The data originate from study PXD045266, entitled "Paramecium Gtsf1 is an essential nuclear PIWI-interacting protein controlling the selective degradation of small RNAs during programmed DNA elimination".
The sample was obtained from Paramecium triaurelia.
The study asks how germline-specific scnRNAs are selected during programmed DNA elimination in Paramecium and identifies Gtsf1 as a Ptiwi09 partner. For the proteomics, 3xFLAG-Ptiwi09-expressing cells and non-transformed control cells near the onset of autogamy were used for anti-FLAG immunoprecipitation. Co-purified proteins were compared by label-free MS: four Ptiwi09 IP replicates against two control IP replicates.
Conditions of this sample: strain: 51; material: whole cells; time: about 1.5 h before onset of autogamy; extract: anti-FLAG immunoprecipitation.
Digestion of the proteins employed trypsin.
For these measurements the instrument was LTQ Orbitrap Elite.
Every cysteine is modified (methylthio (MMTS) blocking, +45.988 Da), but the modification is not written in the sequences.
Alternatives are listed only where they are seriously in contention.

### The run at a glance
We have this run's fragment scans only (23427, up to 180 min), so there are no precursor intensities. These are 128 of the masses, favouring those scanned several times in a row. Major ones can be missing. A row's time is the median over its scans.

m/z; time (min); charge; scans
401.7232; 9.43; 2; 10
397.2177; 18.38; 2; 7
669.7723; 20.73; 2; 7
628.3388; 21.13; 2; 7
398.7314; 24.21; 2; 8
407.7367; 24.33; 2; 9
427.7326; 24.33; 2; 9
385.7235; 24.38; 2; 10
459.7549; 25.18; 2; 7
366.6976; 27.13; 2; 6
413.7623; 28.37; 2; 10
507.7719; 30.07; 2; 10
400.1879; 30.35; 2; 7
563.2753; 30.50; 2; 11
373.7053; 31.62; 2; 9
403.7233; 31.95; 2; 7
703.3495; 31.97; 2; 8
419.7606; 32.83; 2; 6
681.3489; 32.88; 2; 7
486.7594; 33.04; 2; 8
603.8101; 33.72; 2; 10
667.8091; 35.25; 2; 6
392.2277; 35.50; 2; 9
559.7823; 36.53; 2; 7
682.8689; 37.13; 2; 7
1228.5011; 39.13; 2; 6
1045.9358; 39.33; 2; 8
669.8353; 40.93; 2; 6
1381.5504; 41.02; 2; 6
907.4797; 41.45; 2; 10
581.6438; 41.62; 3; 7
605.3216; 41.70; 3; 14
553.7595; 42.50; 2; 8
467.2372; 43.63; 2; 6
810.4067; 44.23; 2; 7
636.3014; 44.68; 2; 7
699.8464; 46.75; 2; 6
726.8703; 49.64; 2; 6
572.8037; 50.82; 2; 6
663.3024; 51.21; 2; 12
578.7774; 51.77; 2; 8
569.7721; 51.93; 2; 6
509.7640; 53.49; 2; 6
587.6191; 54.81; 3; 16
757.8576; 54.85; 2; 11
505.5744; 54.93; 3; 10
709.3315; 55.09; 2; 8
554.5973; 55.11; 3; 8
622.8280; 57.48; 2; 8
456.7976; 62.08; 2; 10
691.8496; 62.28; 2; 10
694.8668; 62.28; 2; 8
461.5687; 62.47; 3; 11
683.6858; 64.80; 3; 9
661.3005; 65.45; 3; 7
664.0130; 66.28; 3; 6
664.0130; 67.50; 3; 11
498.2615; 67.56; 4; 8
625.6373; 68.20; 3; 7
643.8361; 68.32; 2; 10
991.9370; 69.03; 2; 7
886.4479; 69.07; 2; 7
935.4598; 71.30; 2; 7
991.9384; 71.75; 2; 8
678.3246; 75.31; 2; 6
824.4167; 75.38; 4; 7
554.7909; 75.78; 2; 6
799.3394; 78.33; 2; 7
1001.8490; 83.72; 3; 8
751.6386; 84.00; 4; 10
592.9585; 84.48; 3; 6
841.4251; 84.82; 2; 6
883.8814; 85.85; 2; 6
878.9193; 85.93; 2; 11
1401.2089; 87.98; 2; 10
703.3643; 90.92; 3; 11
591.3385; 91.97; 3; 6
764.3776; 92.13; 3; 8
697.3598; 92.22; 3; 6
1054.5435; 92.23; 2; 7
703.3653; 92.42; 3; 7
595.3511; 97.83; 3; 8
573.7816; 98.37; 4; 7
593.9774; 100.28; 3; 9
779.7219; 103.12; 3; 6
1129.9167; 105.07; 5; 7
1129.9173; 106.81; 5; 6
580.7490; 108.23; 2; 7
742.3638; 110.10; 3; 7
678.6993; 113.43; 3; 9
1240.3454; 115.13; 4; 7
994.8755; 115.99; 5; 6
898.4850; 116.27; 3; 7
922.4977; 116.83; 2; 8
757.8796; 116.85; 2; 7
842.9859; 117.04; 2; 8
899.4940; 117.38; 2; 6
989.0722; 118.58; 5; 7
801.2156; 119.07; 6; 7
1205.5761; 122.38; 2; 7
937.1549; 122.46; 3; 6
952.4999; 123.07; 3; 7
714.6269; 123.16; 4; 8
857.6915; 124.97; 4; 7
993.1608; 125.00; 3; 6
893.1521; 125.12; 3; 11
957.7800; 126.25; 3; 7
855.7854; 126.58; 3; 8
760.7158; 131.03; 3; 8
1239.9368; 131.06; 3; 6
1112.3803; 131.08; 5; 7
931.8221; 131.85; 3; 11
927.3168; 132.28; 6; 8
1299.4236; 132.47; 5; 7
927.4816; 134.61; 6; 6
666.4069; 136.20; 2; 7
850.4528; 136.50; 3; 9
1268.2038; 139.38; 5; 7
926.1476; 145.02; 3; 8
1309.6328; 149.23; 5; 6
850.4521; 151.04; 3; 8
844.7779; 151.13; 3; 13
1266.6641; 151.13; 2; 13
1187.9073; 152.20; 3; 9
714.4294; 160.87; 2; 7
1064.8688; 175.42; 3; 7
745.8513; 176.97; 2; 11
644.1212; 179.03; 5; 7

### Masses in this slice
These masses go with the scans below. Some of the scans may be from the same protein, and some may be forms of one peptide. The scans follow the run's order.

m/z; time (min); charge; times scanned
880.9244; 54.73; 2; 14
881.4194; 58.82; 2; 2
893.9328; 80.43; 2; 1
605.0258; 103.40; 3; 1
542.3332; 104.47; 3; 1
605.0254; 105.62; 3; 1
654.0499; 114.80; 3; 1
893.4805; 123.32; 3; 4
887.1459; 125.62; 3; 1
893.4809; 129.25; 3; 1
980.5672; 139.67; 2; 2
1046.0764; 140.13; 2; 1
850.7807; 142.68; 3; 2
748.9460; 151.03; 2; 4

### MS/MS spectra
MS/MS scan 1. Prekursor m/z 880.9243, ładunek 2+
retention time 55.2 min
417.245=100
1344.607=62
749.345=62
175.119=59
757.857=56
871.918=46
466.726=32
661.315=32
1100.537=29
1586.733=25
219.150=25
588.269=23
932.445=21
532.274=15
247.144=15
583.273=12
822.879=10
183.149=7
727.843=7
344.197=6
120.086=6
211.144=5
What it could be: {"VFPIEQDRDEDLER": "98%"}
From: Uncharacterized protein (POCTA_138.1.T0710179, A0A8S1VPL6, Paramecium octaurelia)
Peak identities:
y1: 175.119
internal-PI-CO: 183.149
internal-PI: 211.144
a2: 219.150
b2: 247.144
b3: 344.197
y3: 417.245
y7++: 466.726
y4: 532.274
internal-PIEQD: 583.273
y9++: 588.269
y5: 661.315
y12-NH3++: 749.345
y12++: 757.857
y13-NH3++: 822.879
precursor-H2O++: 871.918
y7: 932.445
b9: 1100.537
b11: 1344.607
b13: 1586.733

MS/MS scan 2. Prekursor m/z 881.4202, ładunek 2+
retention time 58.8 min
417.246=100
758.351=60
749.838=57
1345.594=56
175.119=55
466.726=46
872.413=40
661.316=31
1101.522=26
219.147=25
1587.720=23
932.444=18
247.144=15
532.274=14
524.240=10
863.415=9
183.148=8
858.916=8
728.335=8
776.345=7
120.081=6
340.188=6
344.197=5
Relative to scan 1, this peptide measures about 0.99 Da heavier. The peaks in common include that scan's b2, b3, y1, y3, y4, y5, y7 and y7++. Shifted by that mass, divided by the ion's charge: scan 1's b9 to 1101.522, b11 to 1345.594, b13 to 1587.720, y12++ to 758.351.
What it could be: {"VFPIEQ[Deamidated]DRDEDLER": "95%"}
From: Uncharacterized protein (POCTA_138.1.T0710179, A0A8S1VPL6, Paramecium octaurelia)
Peak identities:
F immonium: 120.081
y1: 175.119
a2: 219.147
b2: 247.144
internal-PIE: 340.188
b3: 344.197
y3: 417.246
y7++: 466.726
y8++: 524.240
y4: 532.274
y5: 661.316
y12-NH3++: 749.838
y12++: 758.351
y6: 776.345
precursor-H2O++: 872.413
y7: 932.444
b9: 1101.522
b11: 1345.594
b13: 1587.720

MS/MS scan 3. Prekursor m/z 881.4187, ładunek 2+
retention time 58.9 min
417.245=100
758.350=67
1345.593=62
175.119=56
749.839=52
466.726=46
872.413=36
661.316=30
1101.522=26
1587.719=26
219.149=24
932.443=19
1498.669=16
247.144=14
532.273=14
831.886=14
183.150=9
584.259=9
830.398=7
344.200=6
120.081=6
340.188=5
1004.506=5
The same precursor as scan 2 and at about the same time. Shared peaks include that scan's b13, y1, y3, y4, y5, y7, y7++ and y12++.
What it could be: {"VFPIEQ[Deamidated]DRDEDLER": "95%"}
From: Uncharacterized protein (POCTA_138.1.T0710179, A0A8S1VPL6, Paramecium octaurelia)
Peak identities:
F immonium: 120.081
y1: 175.119
a2: 219.149
b2: 247.144
internal-PIE: 340.188
b3: 344.200
y3: 417.245
y7++: 466.726
y4: 532.273
internal-PIEQ[Deamidated]D: 584.259
y5: 661.316
y12-NH3++: 749.839
y12++: 758.350
b7: 830.398
y13++: 831.886
precursor-H2O++: 872.413
y7: 932.443
b9: 1101.522
b11: 1345.593
y12-NH3: 1498.669
b13: 1587.719

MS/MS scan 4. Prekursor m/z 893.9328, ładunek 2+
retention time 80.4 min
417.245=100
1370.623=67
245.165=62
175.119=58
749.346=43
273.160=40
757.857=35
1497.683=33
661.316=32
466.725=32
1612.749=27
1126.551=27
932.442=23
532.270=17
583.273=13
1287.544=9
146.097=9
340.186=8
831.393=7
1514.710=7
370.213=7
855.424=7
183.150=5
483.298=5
Against scan 1, this peptide measures about 26.02 Da heavier. Recurring here: scan 1's y1, y3, y4, y5, y7, y7++ and y12++. Shifted by that mass: that scan's b2 to 273.160, b3 to 370.213, b9 to 1126.551, b11 to 1370.623, b13 to 1612.749.
What it could be: {"[Delta:H(2)C(2)]-VFPIEQDRDEDLER": "85%"}
From: Uncharacterized protein (POCTA_138.1.T0710179, A0A8S1VPL6, Paramecium octaurelia)
Peak identities:
y1: 175.119
a2: 245.165
b2: 273.160
internal-PIE: 340.186
b3: 370.213
y3: 417.245
y7++: 466.725
b4: 483.298
y4: 532.270
internal-PIEQD: 583.273
y5: 661.316
y12-NH3++: 749.346
y12++: 757.857
y13++: 831.393
b7: 855.424
y7: 932.442
b9: 1126.551
y10-NH3: 1287.544
b11: 1370.623
y12-NH3: 1497.683
y12: 1514.710
b13: 1612.749

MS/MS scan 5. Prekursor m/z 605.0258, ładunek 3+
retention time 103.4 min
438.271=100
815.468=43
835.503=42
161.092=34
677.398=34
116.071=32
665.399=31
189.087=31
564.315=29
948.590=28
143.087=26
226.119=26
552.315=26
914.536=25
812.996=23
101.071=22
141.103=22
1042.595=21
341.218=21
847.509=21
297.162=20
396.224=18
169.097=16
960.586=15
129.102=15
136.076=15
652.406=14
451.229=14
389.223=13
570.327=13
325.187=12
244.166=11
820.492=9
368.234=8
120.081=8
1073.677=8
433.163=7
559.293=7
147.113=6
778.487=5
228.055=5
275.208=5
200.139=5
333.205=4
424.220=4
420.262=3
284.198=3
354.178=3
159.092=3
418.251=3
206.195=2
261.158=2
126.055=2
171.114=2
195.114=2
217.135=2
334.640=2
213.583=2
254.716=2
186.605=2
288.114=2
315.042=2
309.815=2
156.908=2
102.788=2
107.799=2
What it could be: {"STPPQQLILGIIYNKK": "99%"}
From: Uncharacterized protein (POCTA_138.1.T0710179, A0A8S1VPL6, Paramecium octaurelia)
Peak identities:
Q immonium: 101.071
y1-H2O: 129.102
Y immonium: 136.076
y1: 147.113
a2: 161.092
b2: 189.087
y2: 275.208
internal-ILG: 284.198
y5++: 333.205
internal-PQQ: 354.178
internal-TPPQ: 424.220
internal-PPQQ: 451.229
y4: 552.315
internal-PPQQL: 564.315
y5: 665.399
internal-PPQQLI: 677.398
y6: 778.487
y14++: 812.996
y7: 835.503
y8: 948.590

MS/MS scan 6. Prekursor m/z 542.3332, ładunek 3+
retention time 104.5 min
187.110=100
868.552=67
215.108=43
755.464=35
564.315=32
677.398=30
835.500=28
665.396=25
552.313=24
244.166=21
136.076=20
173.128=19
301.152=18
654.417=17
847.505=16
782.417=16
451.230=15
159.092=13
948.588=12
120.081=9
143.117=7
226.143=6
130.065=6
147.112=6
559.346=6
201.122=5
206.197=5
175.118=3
Relative to scan 5, the neutral mass is about 188.08 Da lighter. The peaks in common include scan 5's y1, y4, y5, y7 and y8.
What it could be: {"PPQQLILGIIYNKK": "99%"}
From: Uncharacterized protein (POCTA_138.1.T0710179, A0A8S1VPL6, Paramecium octaurelia)
Peak identities:
Y immonium: 136.076
y1: 147.112
b4: 451.230
y4: 552.313
b5: 564.315
y5: 665.396
b6: 677.398
y7: 835.500
b8: 847.505
y8: 948.588

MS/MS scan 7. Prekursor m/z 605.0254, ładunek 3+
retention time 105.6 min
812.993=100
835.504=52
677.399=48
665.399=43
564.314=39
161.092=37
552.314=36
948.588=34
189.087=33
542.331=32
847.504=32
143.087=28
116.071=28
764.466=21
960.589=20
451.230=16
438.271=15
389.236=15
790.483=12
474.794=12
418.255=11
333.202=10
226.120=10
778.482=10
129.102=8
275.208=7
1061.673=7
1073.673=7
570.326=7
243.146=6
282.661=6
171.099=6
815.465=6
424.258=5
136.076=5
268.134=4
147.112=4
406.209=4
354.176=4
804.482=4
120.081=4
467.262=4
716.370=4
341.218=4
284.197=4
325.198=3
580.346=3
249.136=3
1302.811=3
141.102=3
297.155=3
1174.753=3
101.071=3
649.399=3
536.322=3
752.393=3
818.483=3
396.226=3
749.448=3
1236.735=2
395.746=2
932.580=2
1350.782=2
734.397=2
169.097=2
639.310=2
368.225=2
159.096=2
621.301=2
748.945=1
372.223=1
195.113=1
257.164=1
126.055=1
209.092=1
Same precursor as scan 5, but 2 min later. Shared peaks include that scan's y2, y4, y5, y5++, y6, y7, y8 and y14++.
What it could be: {"STPPQQLILGIIYNKK": "99%"}
From: Uncharacterized protein (POCTA_138.1.T0710179, A0A8S1VPL6, Paramecium octaurelia)
Peak identities:
Q immonium: 101.071
y1-H2O: 129.102
Y immonium: 136.076
y1: 147.112
a2: 161.092
b2: 189.087
internal-PP: 195.113
internal-PQ: 226.120
internal-NK: 243.146
y2: 275.208
internal-ILG: 284.197
y5++: 333.202
internal-PQQ: 354.176
y3-NH3: 372.223
internal-YNK: 406.209
y7++: 418.255
internal-PPQQ: 451.230
internal-PQQL: 467.262
y8++: 474.794
y14+++: 542.331
y4: 552.314
internal-PPQQL: 564.314
internal-PQQLI: 580.346
b6-H2O: 621.301
b6: 639.310
y5: 665.399
internal-PPQQLI: 677.399
b7: 752.393
y13++: 764.466
y6: 778.482
y14-NH3++: 804.482
y14++: 812.993
y7-NH3: 818.483
y7: 835.504
y8: 948.588
y9: 1061.673
y10: 1174.753
y11: 1302.811

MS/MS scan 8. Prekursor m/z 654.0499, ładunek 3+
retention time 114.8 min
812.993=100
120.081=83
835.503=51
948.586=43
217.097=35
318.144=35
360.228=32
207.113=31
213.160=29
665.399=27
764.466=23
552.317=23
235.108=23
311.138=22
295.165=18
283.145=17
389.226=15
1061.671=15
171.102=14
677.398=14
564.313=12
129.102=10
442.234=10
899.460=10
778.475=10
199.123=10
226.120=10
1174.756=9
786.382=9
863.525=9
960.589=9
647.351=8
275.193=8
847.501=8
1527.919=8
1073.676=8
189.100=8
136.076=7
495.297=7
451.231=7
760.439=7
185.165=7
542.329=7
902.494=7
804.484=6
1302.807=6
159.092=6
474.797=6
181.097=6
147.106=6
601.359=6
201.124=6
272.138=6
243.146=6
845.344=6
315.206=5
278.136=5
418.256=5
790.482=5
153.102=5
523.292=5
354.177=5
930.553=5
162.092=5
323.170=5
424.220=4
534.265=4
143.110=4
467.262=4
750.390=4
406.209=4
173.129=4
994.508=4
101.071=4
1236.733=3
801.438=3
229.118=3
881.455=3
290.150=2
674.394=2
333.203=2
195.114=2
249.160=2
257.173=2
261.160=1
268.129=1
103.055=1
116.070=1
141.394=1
Compared with scan 5, the neutral mass is about 147.07 Da heavier. Shared peaks include scan 5's y4, y5, y5++, y6, y7, y8 and y14++.
What it could be: {"FSTPPQQLILGIIYNKK": "99%"}
From: Uncharacterized protein (POCTA_138.1.T0710179, A0A8S1VPL6, Paramecium octaurelia)
Peak identities:
Q immonium: 101.071
F immonium: 120.081
y1-H2O: 129.102
Y immonium: 136.076
internal-PP: 195.114
a2: 207.113
b2-H2O: 217.097
internal-PQ: 226.120
b2: 235.108
internal-NK: 243.146
b3-H2O: 318.144
internal-PPQ: 323.170
y5++: 333.203
internal-PQQ: 354.177
internal-YNK: 406.209
y7++: 418.256
internal-TPPQ: 424.220
internal-PPQQ: 451.231
internal-PQQL: 467.262
y8++: 474.797
y14+++: 542.329
y4: 552.317
internal-PPQQL: 564.313
y5: 665.399
internal-PPQQLI: 677.398
y13++: 764.466
y6: 778.475
b7: 786.382
y14-NH3++: 804.484
y14++: 812.993
y7: 835.503
b8-H2O: 881.455
b8: 899.460
y8: 948.586
y9: 1061.671
y10: 1174.756
y11: 1302.807
y13: 1527.919

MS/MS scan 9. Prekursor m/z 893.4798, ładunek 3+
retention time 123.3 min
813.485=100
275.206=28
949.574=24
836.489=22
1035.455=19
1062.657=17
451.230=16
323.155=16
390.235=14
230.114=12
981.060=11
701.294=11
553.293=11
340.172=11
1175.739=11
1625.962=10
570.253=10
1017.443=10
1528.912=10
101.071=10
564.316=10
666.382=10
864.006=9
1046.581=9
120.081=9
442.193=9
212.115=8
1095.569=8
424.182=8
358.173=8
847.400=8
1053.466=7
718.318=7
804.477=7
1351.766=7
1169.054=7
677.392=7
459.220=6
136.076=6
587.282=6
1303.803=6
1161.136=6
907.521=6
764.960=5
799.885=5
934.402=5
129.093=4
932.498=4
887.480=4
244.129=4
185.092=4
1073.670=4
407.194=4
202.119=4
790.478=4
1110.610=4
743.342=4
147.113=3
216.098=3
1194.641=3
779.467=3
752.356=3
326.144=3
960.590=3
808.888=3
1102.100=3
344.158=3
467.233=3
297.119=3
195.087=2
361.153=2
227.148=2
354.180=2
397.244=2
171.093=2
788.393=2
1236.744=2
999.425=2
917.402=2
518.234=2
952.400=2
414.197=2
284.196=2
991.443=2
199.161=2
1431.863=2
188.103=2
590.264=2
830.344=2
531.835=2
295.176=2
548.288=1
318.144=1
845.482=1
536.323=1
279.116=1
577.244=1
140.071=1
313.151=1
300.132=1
What it could be: {"QTQTQMFSTPPQQLILGIIYN[Deamidated]KK": "99%"}
From: Uncharacterized protein (POCTA_138.1.T0710179, A0A8S1VPL6, Paramecium octaurelia)
Peak identities:
a1: 101.071
F immonium: 120.081
Y immonium: 136.076
y1: 147.113
a2: 202.119
b2: 230.114
internal-N[Deamidated]K: 244.129
y2: 275.206
internal-MF: 279.116
internal-ILG: 284.196
internal-PQQ: 354.180
b3: 358.173
internal-TQM: 361.153
y3: 390.235
internal-YN[Deamidated]K: 407.194
b4-NH3: 442.193
internal-PPQQ: 451.230
b4: 459.220
y9++: 531.835
y4: 553.293
internal-PPQQL: 564.316
b5-NH3: 570.253
b5: 587.282
y5: 666.382
b6-NH3: 701.294
b6: 718.318
y13++: 764.960
y6: 779.467
y14++: 813.485
y7: 836.489
y15++: 864.006
precursor-H2O+++: 887.480
y16++: 907.521
b8-H2O: 934.402
y8: 949.574
y17++: 981.060
b9-H2O: 1035.455
y18++: 1046.581
b9: 1053.466
y9: 1062.657
y19-NH3++: 1102.100
y19++: 1110.610
y20++: 1161.136
y10: 1175.739
y11: 1303.803
y12: 1431.863
y13: 1528.912
y14: 1625.962

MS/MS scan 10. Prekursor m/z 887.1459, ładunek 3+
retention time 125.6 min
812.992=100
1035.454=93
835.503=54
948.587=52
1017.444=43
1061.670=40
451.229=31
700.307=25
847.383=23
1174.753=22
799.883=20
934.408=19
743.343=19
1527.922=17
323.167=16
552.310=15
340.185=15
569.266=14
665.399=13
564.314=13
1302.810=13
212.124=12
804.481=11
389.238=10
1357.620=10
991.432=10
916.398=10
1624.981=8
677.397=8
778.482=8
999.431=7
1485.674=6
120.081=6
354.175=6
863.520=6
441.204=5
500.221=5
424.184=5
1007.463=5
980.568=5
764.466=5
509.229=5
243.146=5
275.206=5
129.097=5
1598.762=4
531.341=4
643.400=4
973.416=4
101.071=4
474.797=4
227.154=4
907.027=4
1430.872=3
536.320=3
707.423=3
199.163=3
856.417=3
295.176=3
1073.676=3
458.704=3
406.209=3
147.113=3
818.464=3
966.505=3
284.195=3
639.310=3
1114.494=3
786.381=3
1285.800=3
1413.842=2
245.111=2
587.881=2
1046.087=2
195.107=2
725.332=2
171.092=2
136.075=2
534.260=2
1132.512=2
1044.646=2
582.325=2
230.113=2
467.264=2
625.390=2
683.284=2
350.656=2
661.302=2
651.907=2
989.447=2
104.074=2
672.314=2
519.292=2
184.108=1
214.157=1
Against scan 9, this peptide measures about 19.00 Da lighter. Shared peaks include scan 9's b2, y1 and y2.
What it could be: {"QTQT[Dehydrated]QMFSTPPQQLILGIIYNKK": "75%", "QT[Dehydrated]QTQMFSTPPQQLILGIIYNKK": "10%"}
From: Uncharacterized protein (POCTA_138.1.T0710179, A0A8S1VPL6, Paramecium octaurelia)
Peak identities, taking the likeliest candidate:
a1: 101.071
F immonium: 120.081
Y immonium: 136.075
y1: 147.113
b2: 230.113
internal-NK: 243.146
y2: 275.206
internal-ILG: 284.195
internal-PQQ: 354.175
internal-YNK: 406.209
b4-NH3: 424.184
b4: 441.204
internal-PPQQ: 451.229
internal-PQQL: 467.264
y8++: 474.797
internal-IYNK: 519.292
y9++: 531.341
y4: 552.310
internal-PPQQL: 564.314
b5: 569.266
y10++: 587.881
y11-NH3++: 643.400
y11++: 651.907
y5: 665.399
a6: 672.314
internal-PPQQLI: 677.397
b6-NH3: 683.284
b6: 700.307
y12-NH3++: 707.423
y13++: 764.466
y6: 778.482
y14-NH3++: 804.481
y14++: 812.992
y7: 835.503
b7: 847.383
y15++: 863.520
y16++: 907.027
b8-H2O: 916.398
b8: 934.408
y8: 948.587
y17++: 980.568
a9: 1007.463
b9-H2O: 1017.444
b9: 1035.454
y9-NH3: 1044.646
y18++: 1046.087
y9: 1061.670
b10-H2O: 1114.494
b10: 1132.512
y10: 1174.753
y11: 1302.810
b12: 1357.620
y12-NH3: 1413.842
y12: 1430.872
b13: 1485.674
y13: 1527.922
b14: 1598.762
y14: 1624.981

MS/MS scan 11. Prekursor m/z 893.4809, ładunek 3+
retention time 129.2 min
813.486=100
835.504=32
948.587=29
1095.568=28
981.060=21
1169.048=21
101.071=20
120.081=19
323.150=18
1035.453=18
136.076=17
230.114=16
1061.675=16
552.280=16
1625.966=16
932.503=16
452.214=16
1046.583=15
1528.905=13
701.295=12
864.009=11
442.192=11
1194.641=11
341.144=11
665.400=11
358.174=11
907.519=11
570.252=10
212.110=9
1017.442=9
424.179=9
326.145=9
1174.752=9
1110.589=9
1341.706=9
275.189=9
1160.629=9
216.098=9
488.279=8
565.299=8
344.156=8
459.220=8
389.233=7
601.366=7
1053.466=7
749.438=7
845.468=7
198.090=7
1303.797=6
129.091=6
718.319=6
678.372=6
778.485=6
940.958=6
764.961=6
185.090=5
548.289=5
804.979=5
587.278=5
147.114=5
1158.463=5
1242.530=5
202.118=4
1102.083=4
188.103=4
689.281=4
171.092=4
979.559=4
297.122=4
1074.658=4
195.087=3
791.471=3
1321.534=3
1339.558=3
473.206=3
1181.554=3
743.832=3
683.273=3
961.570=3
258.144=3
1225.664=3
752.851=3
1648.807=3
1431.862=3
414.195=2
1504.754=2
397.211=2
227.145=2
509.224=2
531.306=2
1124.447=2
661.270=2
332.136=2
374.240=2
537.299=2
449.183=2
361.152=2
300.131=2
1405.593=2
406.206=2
The same precursor as scan 9, but 6 min later. A modification may sit on another residue here, which would move the fragments between the two sites. Recurring here: that scan's y13, y13++, y14, y14++, y15++, y16++, y17++ and y18++.
What it could be: {"QTQTQMFSTPPQQ[Deamidated]LILGIIYNKK": "90%", "QTQTQMFSTPPQ[Deamidated]QLILGIIYNKK": "5%"}
From: Uncharacterized protein (POCTA_138.1.T0710179, A0A8S1VPL6, Paramecium octaurelia)
Peak identities, taking the likeliest candidate:
a1: 101.071
F immonium: 120.081
Y immonium: 136.076
y1: 147.114
a2: 202.118
b2: 230.114
b3-NH3: 341.144
b3: 358.174
internal-TQM: 361.152
internal-YNK: 406.206
b4-NH3: 442.192
internal-PPQQ[Deamidated]: 452.214
b4: 459.220
internal-PPQQ[Deamidated]L: 565.299
b5-NH3: 570.252
b5: 587.278
y5: 665.400
b6-NH3: 701.295
b6: 718.319
y13++: 764.961
y6: 778.485
y14-NH3++: 804.979
y14++: 813.486
y7: 835.504
y15++: 864.009
y16++: 907.519
y8: 948.587
y17++: 981.060
b9-H2O: 1035.453
y18++: 1046.583
b9: 1053.466
y9: 1061.675
y19-NH3++: 1102.083
y10: 1174.752
y11: 1303.797
y12: 1431.862
y13: 1528.905
y14: 1625.966

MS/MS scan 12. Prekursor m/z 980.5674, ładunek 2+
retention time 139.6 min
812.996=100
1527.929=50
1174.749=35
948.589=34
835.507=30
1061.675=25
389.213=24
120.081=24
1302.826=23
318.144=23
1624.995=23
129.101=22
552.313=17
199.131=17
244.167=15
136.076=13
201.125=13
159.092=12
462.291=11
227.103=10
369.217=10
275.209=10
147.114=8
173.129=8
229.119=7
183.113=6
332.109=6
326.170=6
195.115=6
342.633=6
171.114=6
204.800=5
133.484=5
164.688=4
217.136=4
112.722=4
Same neutral mass as scan 8, at another charge, but 25 min later. The peaks in common include scan 8's y4, y7, y8, y9, y10, y11, y13 and y14++.
What it could be: {"FSTPPQQLILGIIYNKK": "99%"}
From: Uncharacterized protein (POCTA_138.1.T0710179, A0A8S1VPL6, Paramecium octaurelia)
Peak identities:
F immonium: 120.081
y1-H2O: 129.101
Y immonium: 136.076
y1: 147.114
internal-LG: 171.114
internal-PP: 195.115
y2: 275.209
b3-H2O: 318.144
y4: 552.313
y14++: 812.996
y7: 835.507
y8: 948.589
y9: 1061.675
y10: 1174.749
y11: 1302.826
y13: 1527.929
y14: 1624.995

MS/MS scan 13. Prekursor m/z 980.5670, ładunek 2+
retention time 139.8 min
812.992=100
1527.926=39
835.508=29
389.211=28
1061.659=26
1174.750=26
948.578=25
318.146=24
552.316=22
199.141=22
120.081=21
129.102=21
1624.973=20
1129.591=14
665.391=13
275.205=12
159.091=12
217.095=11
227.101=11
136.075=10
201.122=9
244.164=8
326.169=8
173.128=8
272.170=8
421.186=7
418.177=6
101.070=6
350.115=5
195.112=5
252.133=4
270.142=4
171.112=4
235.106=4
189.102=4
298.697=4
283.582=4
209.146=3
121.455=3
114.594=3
Same precursor as scan 12 and at about the same time. Shared peaks include that scan's y4, y7, y8, y9, y10, y13, y14 and y14++.
What it could be: {"FSTPPQQLILGIIYNKK": "99%"}
From: Uncharacterized protein (POCTA_138.1.T0710179, A0A8S1VPL6, Paramecium octaurelia)
Peak identities:
Q immonium: 101.070
F immonium: 120.081
y1-H2O: 129.102
Y immonium: 136.075
internal-LG: 171.112
internal-PP: 195.112
b2-H2O: 217.095
b2: 235.106
y2: 275.205
b3-H2O: 318.146
y4: 552.316
y5: 665.391
y14++: 812.992
y7: 835.508
y8: 948.578
y9: 1061.659
y10: 1174.750
y13: 1527.926
y14: 1624.973

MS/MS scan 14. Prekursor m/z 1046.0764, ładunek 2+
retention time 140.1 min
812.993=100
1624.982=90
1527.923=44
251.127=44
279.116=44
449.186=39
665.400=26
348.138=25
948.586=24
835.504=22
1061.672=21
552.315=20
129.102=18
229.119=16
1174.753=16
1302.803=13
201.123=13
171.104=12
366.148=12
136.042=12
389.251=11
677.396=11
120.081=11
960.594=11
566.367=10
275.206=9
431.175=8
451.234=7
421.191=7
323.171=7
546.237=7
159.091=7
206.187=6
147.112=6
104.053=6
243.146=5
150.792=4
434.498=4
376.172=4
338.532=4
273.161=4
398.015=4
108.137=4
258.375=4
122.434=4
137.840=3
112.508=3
Compared with scan 8, the neutral mass is about 131.01 Da heavier. Shared peaks include scan 8's y5, y7, y8, y9, y10, y11, y13 and y14++.
What it could be: {"MFSTPPQQLILGIIYNKK": "90%"}
From: Uncharacterized protein (POCTA_138.1.T0710179, A0A8S1VPL6, Paramecium octaurelia)
Peak identities:
M immonium: 104.053
F immonium: 120.081
y1-H2O: 129.102
y1: 147.112
internal-NK: 243.146
y2: 275.206
b2: 279.116
internal-PPQ: 323.171
b3-H2O: 348.138
b3: 366.148
y3: 389.251
b4-H2O: 449.186
internal-PPQQ: 451.234
b5-H2O: 546.237
y4: 552.315
y5: 665.400
internal-PPQQLI: 677.396
y14++: 812.993
y7: 835.504
y8: 948.586
y9: 1061.672
y10: 1174.753
y11: 1302.803
y13: 1527.923
y14: 1624.982

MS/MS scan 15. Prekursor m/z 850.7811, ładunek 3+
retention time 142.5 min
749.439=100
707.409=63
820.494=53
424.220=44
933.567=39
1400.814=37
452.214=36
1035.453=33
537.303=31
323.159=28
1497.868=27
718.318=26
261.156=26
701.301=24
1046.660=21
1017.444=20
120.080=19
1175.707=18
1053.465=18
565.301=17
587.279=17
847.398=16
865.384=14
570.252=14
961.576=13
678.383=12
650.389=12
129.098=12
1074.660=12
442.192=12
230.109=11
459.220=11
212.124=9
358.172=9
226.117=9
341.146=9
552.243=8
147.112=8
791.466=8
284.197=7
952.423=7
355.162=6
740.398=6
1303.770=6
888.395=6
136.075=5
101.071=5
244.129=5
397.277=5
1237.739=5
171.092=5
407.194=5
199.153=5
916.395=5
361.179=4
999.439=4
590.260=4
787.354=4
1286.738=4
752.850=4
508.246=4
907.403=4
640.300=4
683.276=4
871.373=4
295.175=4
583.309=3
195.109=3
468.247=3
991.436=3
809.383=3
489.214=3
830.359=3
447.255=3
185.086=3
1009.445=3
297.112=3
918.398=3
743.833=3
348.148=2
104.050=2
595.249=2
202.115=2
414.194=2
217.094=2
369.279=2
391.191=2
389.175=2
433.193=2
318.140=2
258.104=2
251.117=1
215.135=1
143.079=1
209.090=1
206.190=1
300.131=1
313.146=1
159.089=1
Against scan 9, this peptide measures about 128.10 Da lighter. Shared peaks include that scan's b3, b4, b5, b6, b9 and y1. Shifted by that mass, divided by the ion's charge: scan 9's y11 to 1175.707 (y10 here), y12 to 1303.770 (y11 here), y13 to 1400.814 (y12 here), y14 to 1497.868 (y13 here), y14++ to 749.439 (y13++ here).
What it could be: {"QTQTQMFSTPPQQ[Deamidated]LILGIIYNK": "98%"}
From: Uncharacterized protein (POCTA_138.1.T0710179, A0A8S1VPL6, Paramecium octaurelia)
Peak identities:
a1: 101.071
M immonium: 104.050
F immonium: 120.080
Y immonium: 136.075
y1: 147.112
a2: 202.115
internal-PQ: 226.117
y2-NH3: 244.129
y2: 261.156
internal-ILG: 284.197
b3-NH3: 341.146
internal-PQQ[Deamidated]: 355.162
b3: 358.172
y3-NH3: 407.194
y3: 424.220
b4-NH3: 442.192
internal-PPQQ[Deamidated]: 452.214
b4: 459.220
internal-PQQ[Deamidated]L: 468.247
internal-QTQM: 489.214
y4: 537.303
internal-PPQQ[Deamidated]L: 565.301
b5-NH3: 570.252
b5: 587.279
y5: 650.389
internal-PPQQ[Deamidated]LI: 678.383
b6-NH3: 701.301
y6: 707.409
b6: 718.318
y13++: 749.439
y7: 820.494
b7: 865.384
y8: 933.567
b8: 952.423
b9-H2O: 1035.453
y9: 1046.660
b9: 1053.465
y10: 1175.707
y11-NH3: 1286.738
y11: 1303.770
y12: 1400.814
y13: 1497.868

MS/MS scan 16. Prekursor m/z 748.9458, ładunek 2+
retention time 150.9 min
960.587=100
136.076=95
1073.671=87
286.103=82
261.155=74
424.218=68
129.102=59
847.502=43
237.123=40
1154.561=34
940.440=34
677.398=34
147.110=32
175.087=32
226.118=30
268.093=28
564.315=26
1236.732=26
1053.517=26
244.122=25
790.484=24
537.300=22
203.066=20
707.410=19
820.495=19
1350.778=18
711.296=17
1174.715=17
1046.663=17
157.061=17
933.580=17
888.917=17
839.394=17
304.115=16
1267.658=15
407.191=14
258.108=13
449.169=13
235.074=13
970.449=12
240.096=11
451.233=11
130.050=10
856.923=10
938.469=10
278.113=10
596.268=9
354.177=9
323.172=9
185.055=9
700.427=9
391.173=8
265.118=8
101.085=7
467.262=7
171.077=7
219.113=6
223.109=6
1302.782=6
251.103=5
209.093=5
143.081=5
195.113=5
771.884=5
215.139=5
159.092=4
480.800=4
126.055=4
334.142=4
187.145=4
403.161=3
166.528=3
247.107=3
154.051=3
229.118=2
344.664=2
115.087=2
Against scan 6, this peptide measures about 128.10 Da lighter. Shared peaks include that scan's b4, b5, b6 and b8. Moved by the same mass: that scan's y4 to 424.218 (y3 here), y5 to 537.300 (y4 here), y7 to 707.410 (y6 here), y8 to 820.495 (y7 here).
What it could be: {"PPQQLILGIIYNK": "99%"}
From: Uncharacterized protein (POCTA_138.1.T0710179, A0A8S1VPL6, Paramecium octaurelia)
Peak identities:
y1-H2O: 129.102
Y immonium: 136.076
b2: 195.113
internal-PQ: 226.118
y2: 261.155
internal-YN: 278.113
b3: 323.172
internal-PQQ: 354.177
y3-NH3: 407.191
y3: 424.218
b4: 451.233
internal-PQQL: 467.262
y4: 537.300
b5: 564.315
b6: 677.398
y12++: 700.427
y6: 707.410
b7: 790.484
y7: 820.495
b8: 847.502
y8: 933.580
b9: 960.587
y9: 1046.663
b10: 1073.671
y10: 1174.715
b11: 1236.732
y11: 1302.782
b12: 1350.778

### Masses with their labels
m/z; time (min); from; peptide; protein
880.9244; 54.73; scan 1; VFPIEQDRDEDLER; Uncharacterized protein (A0A8S1VPL6)
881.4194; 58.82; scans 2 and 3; VFPIEQ[Deamidated]DRDEDLER; Uncharacterized protein (A0A8S1VPL6)
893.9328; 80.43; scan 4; [Delta:H(2)C(2)]-VFPIEQDRDEDLER; Uncharacterized protein (A0A8S1VPL6)
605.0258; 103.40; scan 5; STPPQQLILGIIYNKK; Uncharacterized protein (A0A8S1VPL6)
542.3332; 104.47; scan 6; PPQQLILGIIYNKK; Uncharacterized protein (A0A8S1VPL6)
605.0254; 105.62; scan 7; STPPQQLILGIIYNKK; Uncharacterized protein (A0A8S1VPL6)
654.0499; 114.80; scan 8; FSTPPQQLILGIIYNKK; Uncharacterized protein (A0A8S1VPL6)
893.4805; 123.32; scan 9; QTQTQMFSTPPQQLILGIIYN[Deamidated]KK; Uncharacterized protein (A0A8S1VPL6)
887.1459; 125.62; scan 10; QTQT[Dehydrated]QMFSTPPQQLILGIIYNKK (site uncertain); Uncharacterized protein (A0A8S1VPL6)
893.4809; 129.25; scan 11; QTQTQMFSTPPQQ[Deamidated]LILGIIYNKK (site uncertain); Uncharacterized protein (A0A8S1VPL6)
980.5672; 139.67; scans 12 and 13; FSTPPQQLILGIIYNKK; Uncharacterized protein (A0A8S1VPL6)
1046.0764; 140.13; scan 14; MFSTPPQQLILGIIYNKK; Uncharacterized protein (A0A8S1VPL6)
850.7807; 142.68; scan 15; QTQTQMFSTPPQQ[Deamidated]LILGIIYNK; Uncharacterized protein (A0A8S1VPL6)
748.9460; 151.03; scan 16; PPQQLILGIIYNK; Uncharacterized protein (A0A8S1VPL6)

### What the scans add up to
- Scans 1, 2, 3, 4, 5, 6, 7, 8, 9, 10, 11, 12, 13, 14, 15 and 16: 8 peptides of Uncharacterized protein (POCTA_138.1.T0710179, A0A8S1VPL6, Paramecium octaurelia). These scans cover residues 377-399 and 429-442 of its 774 residues.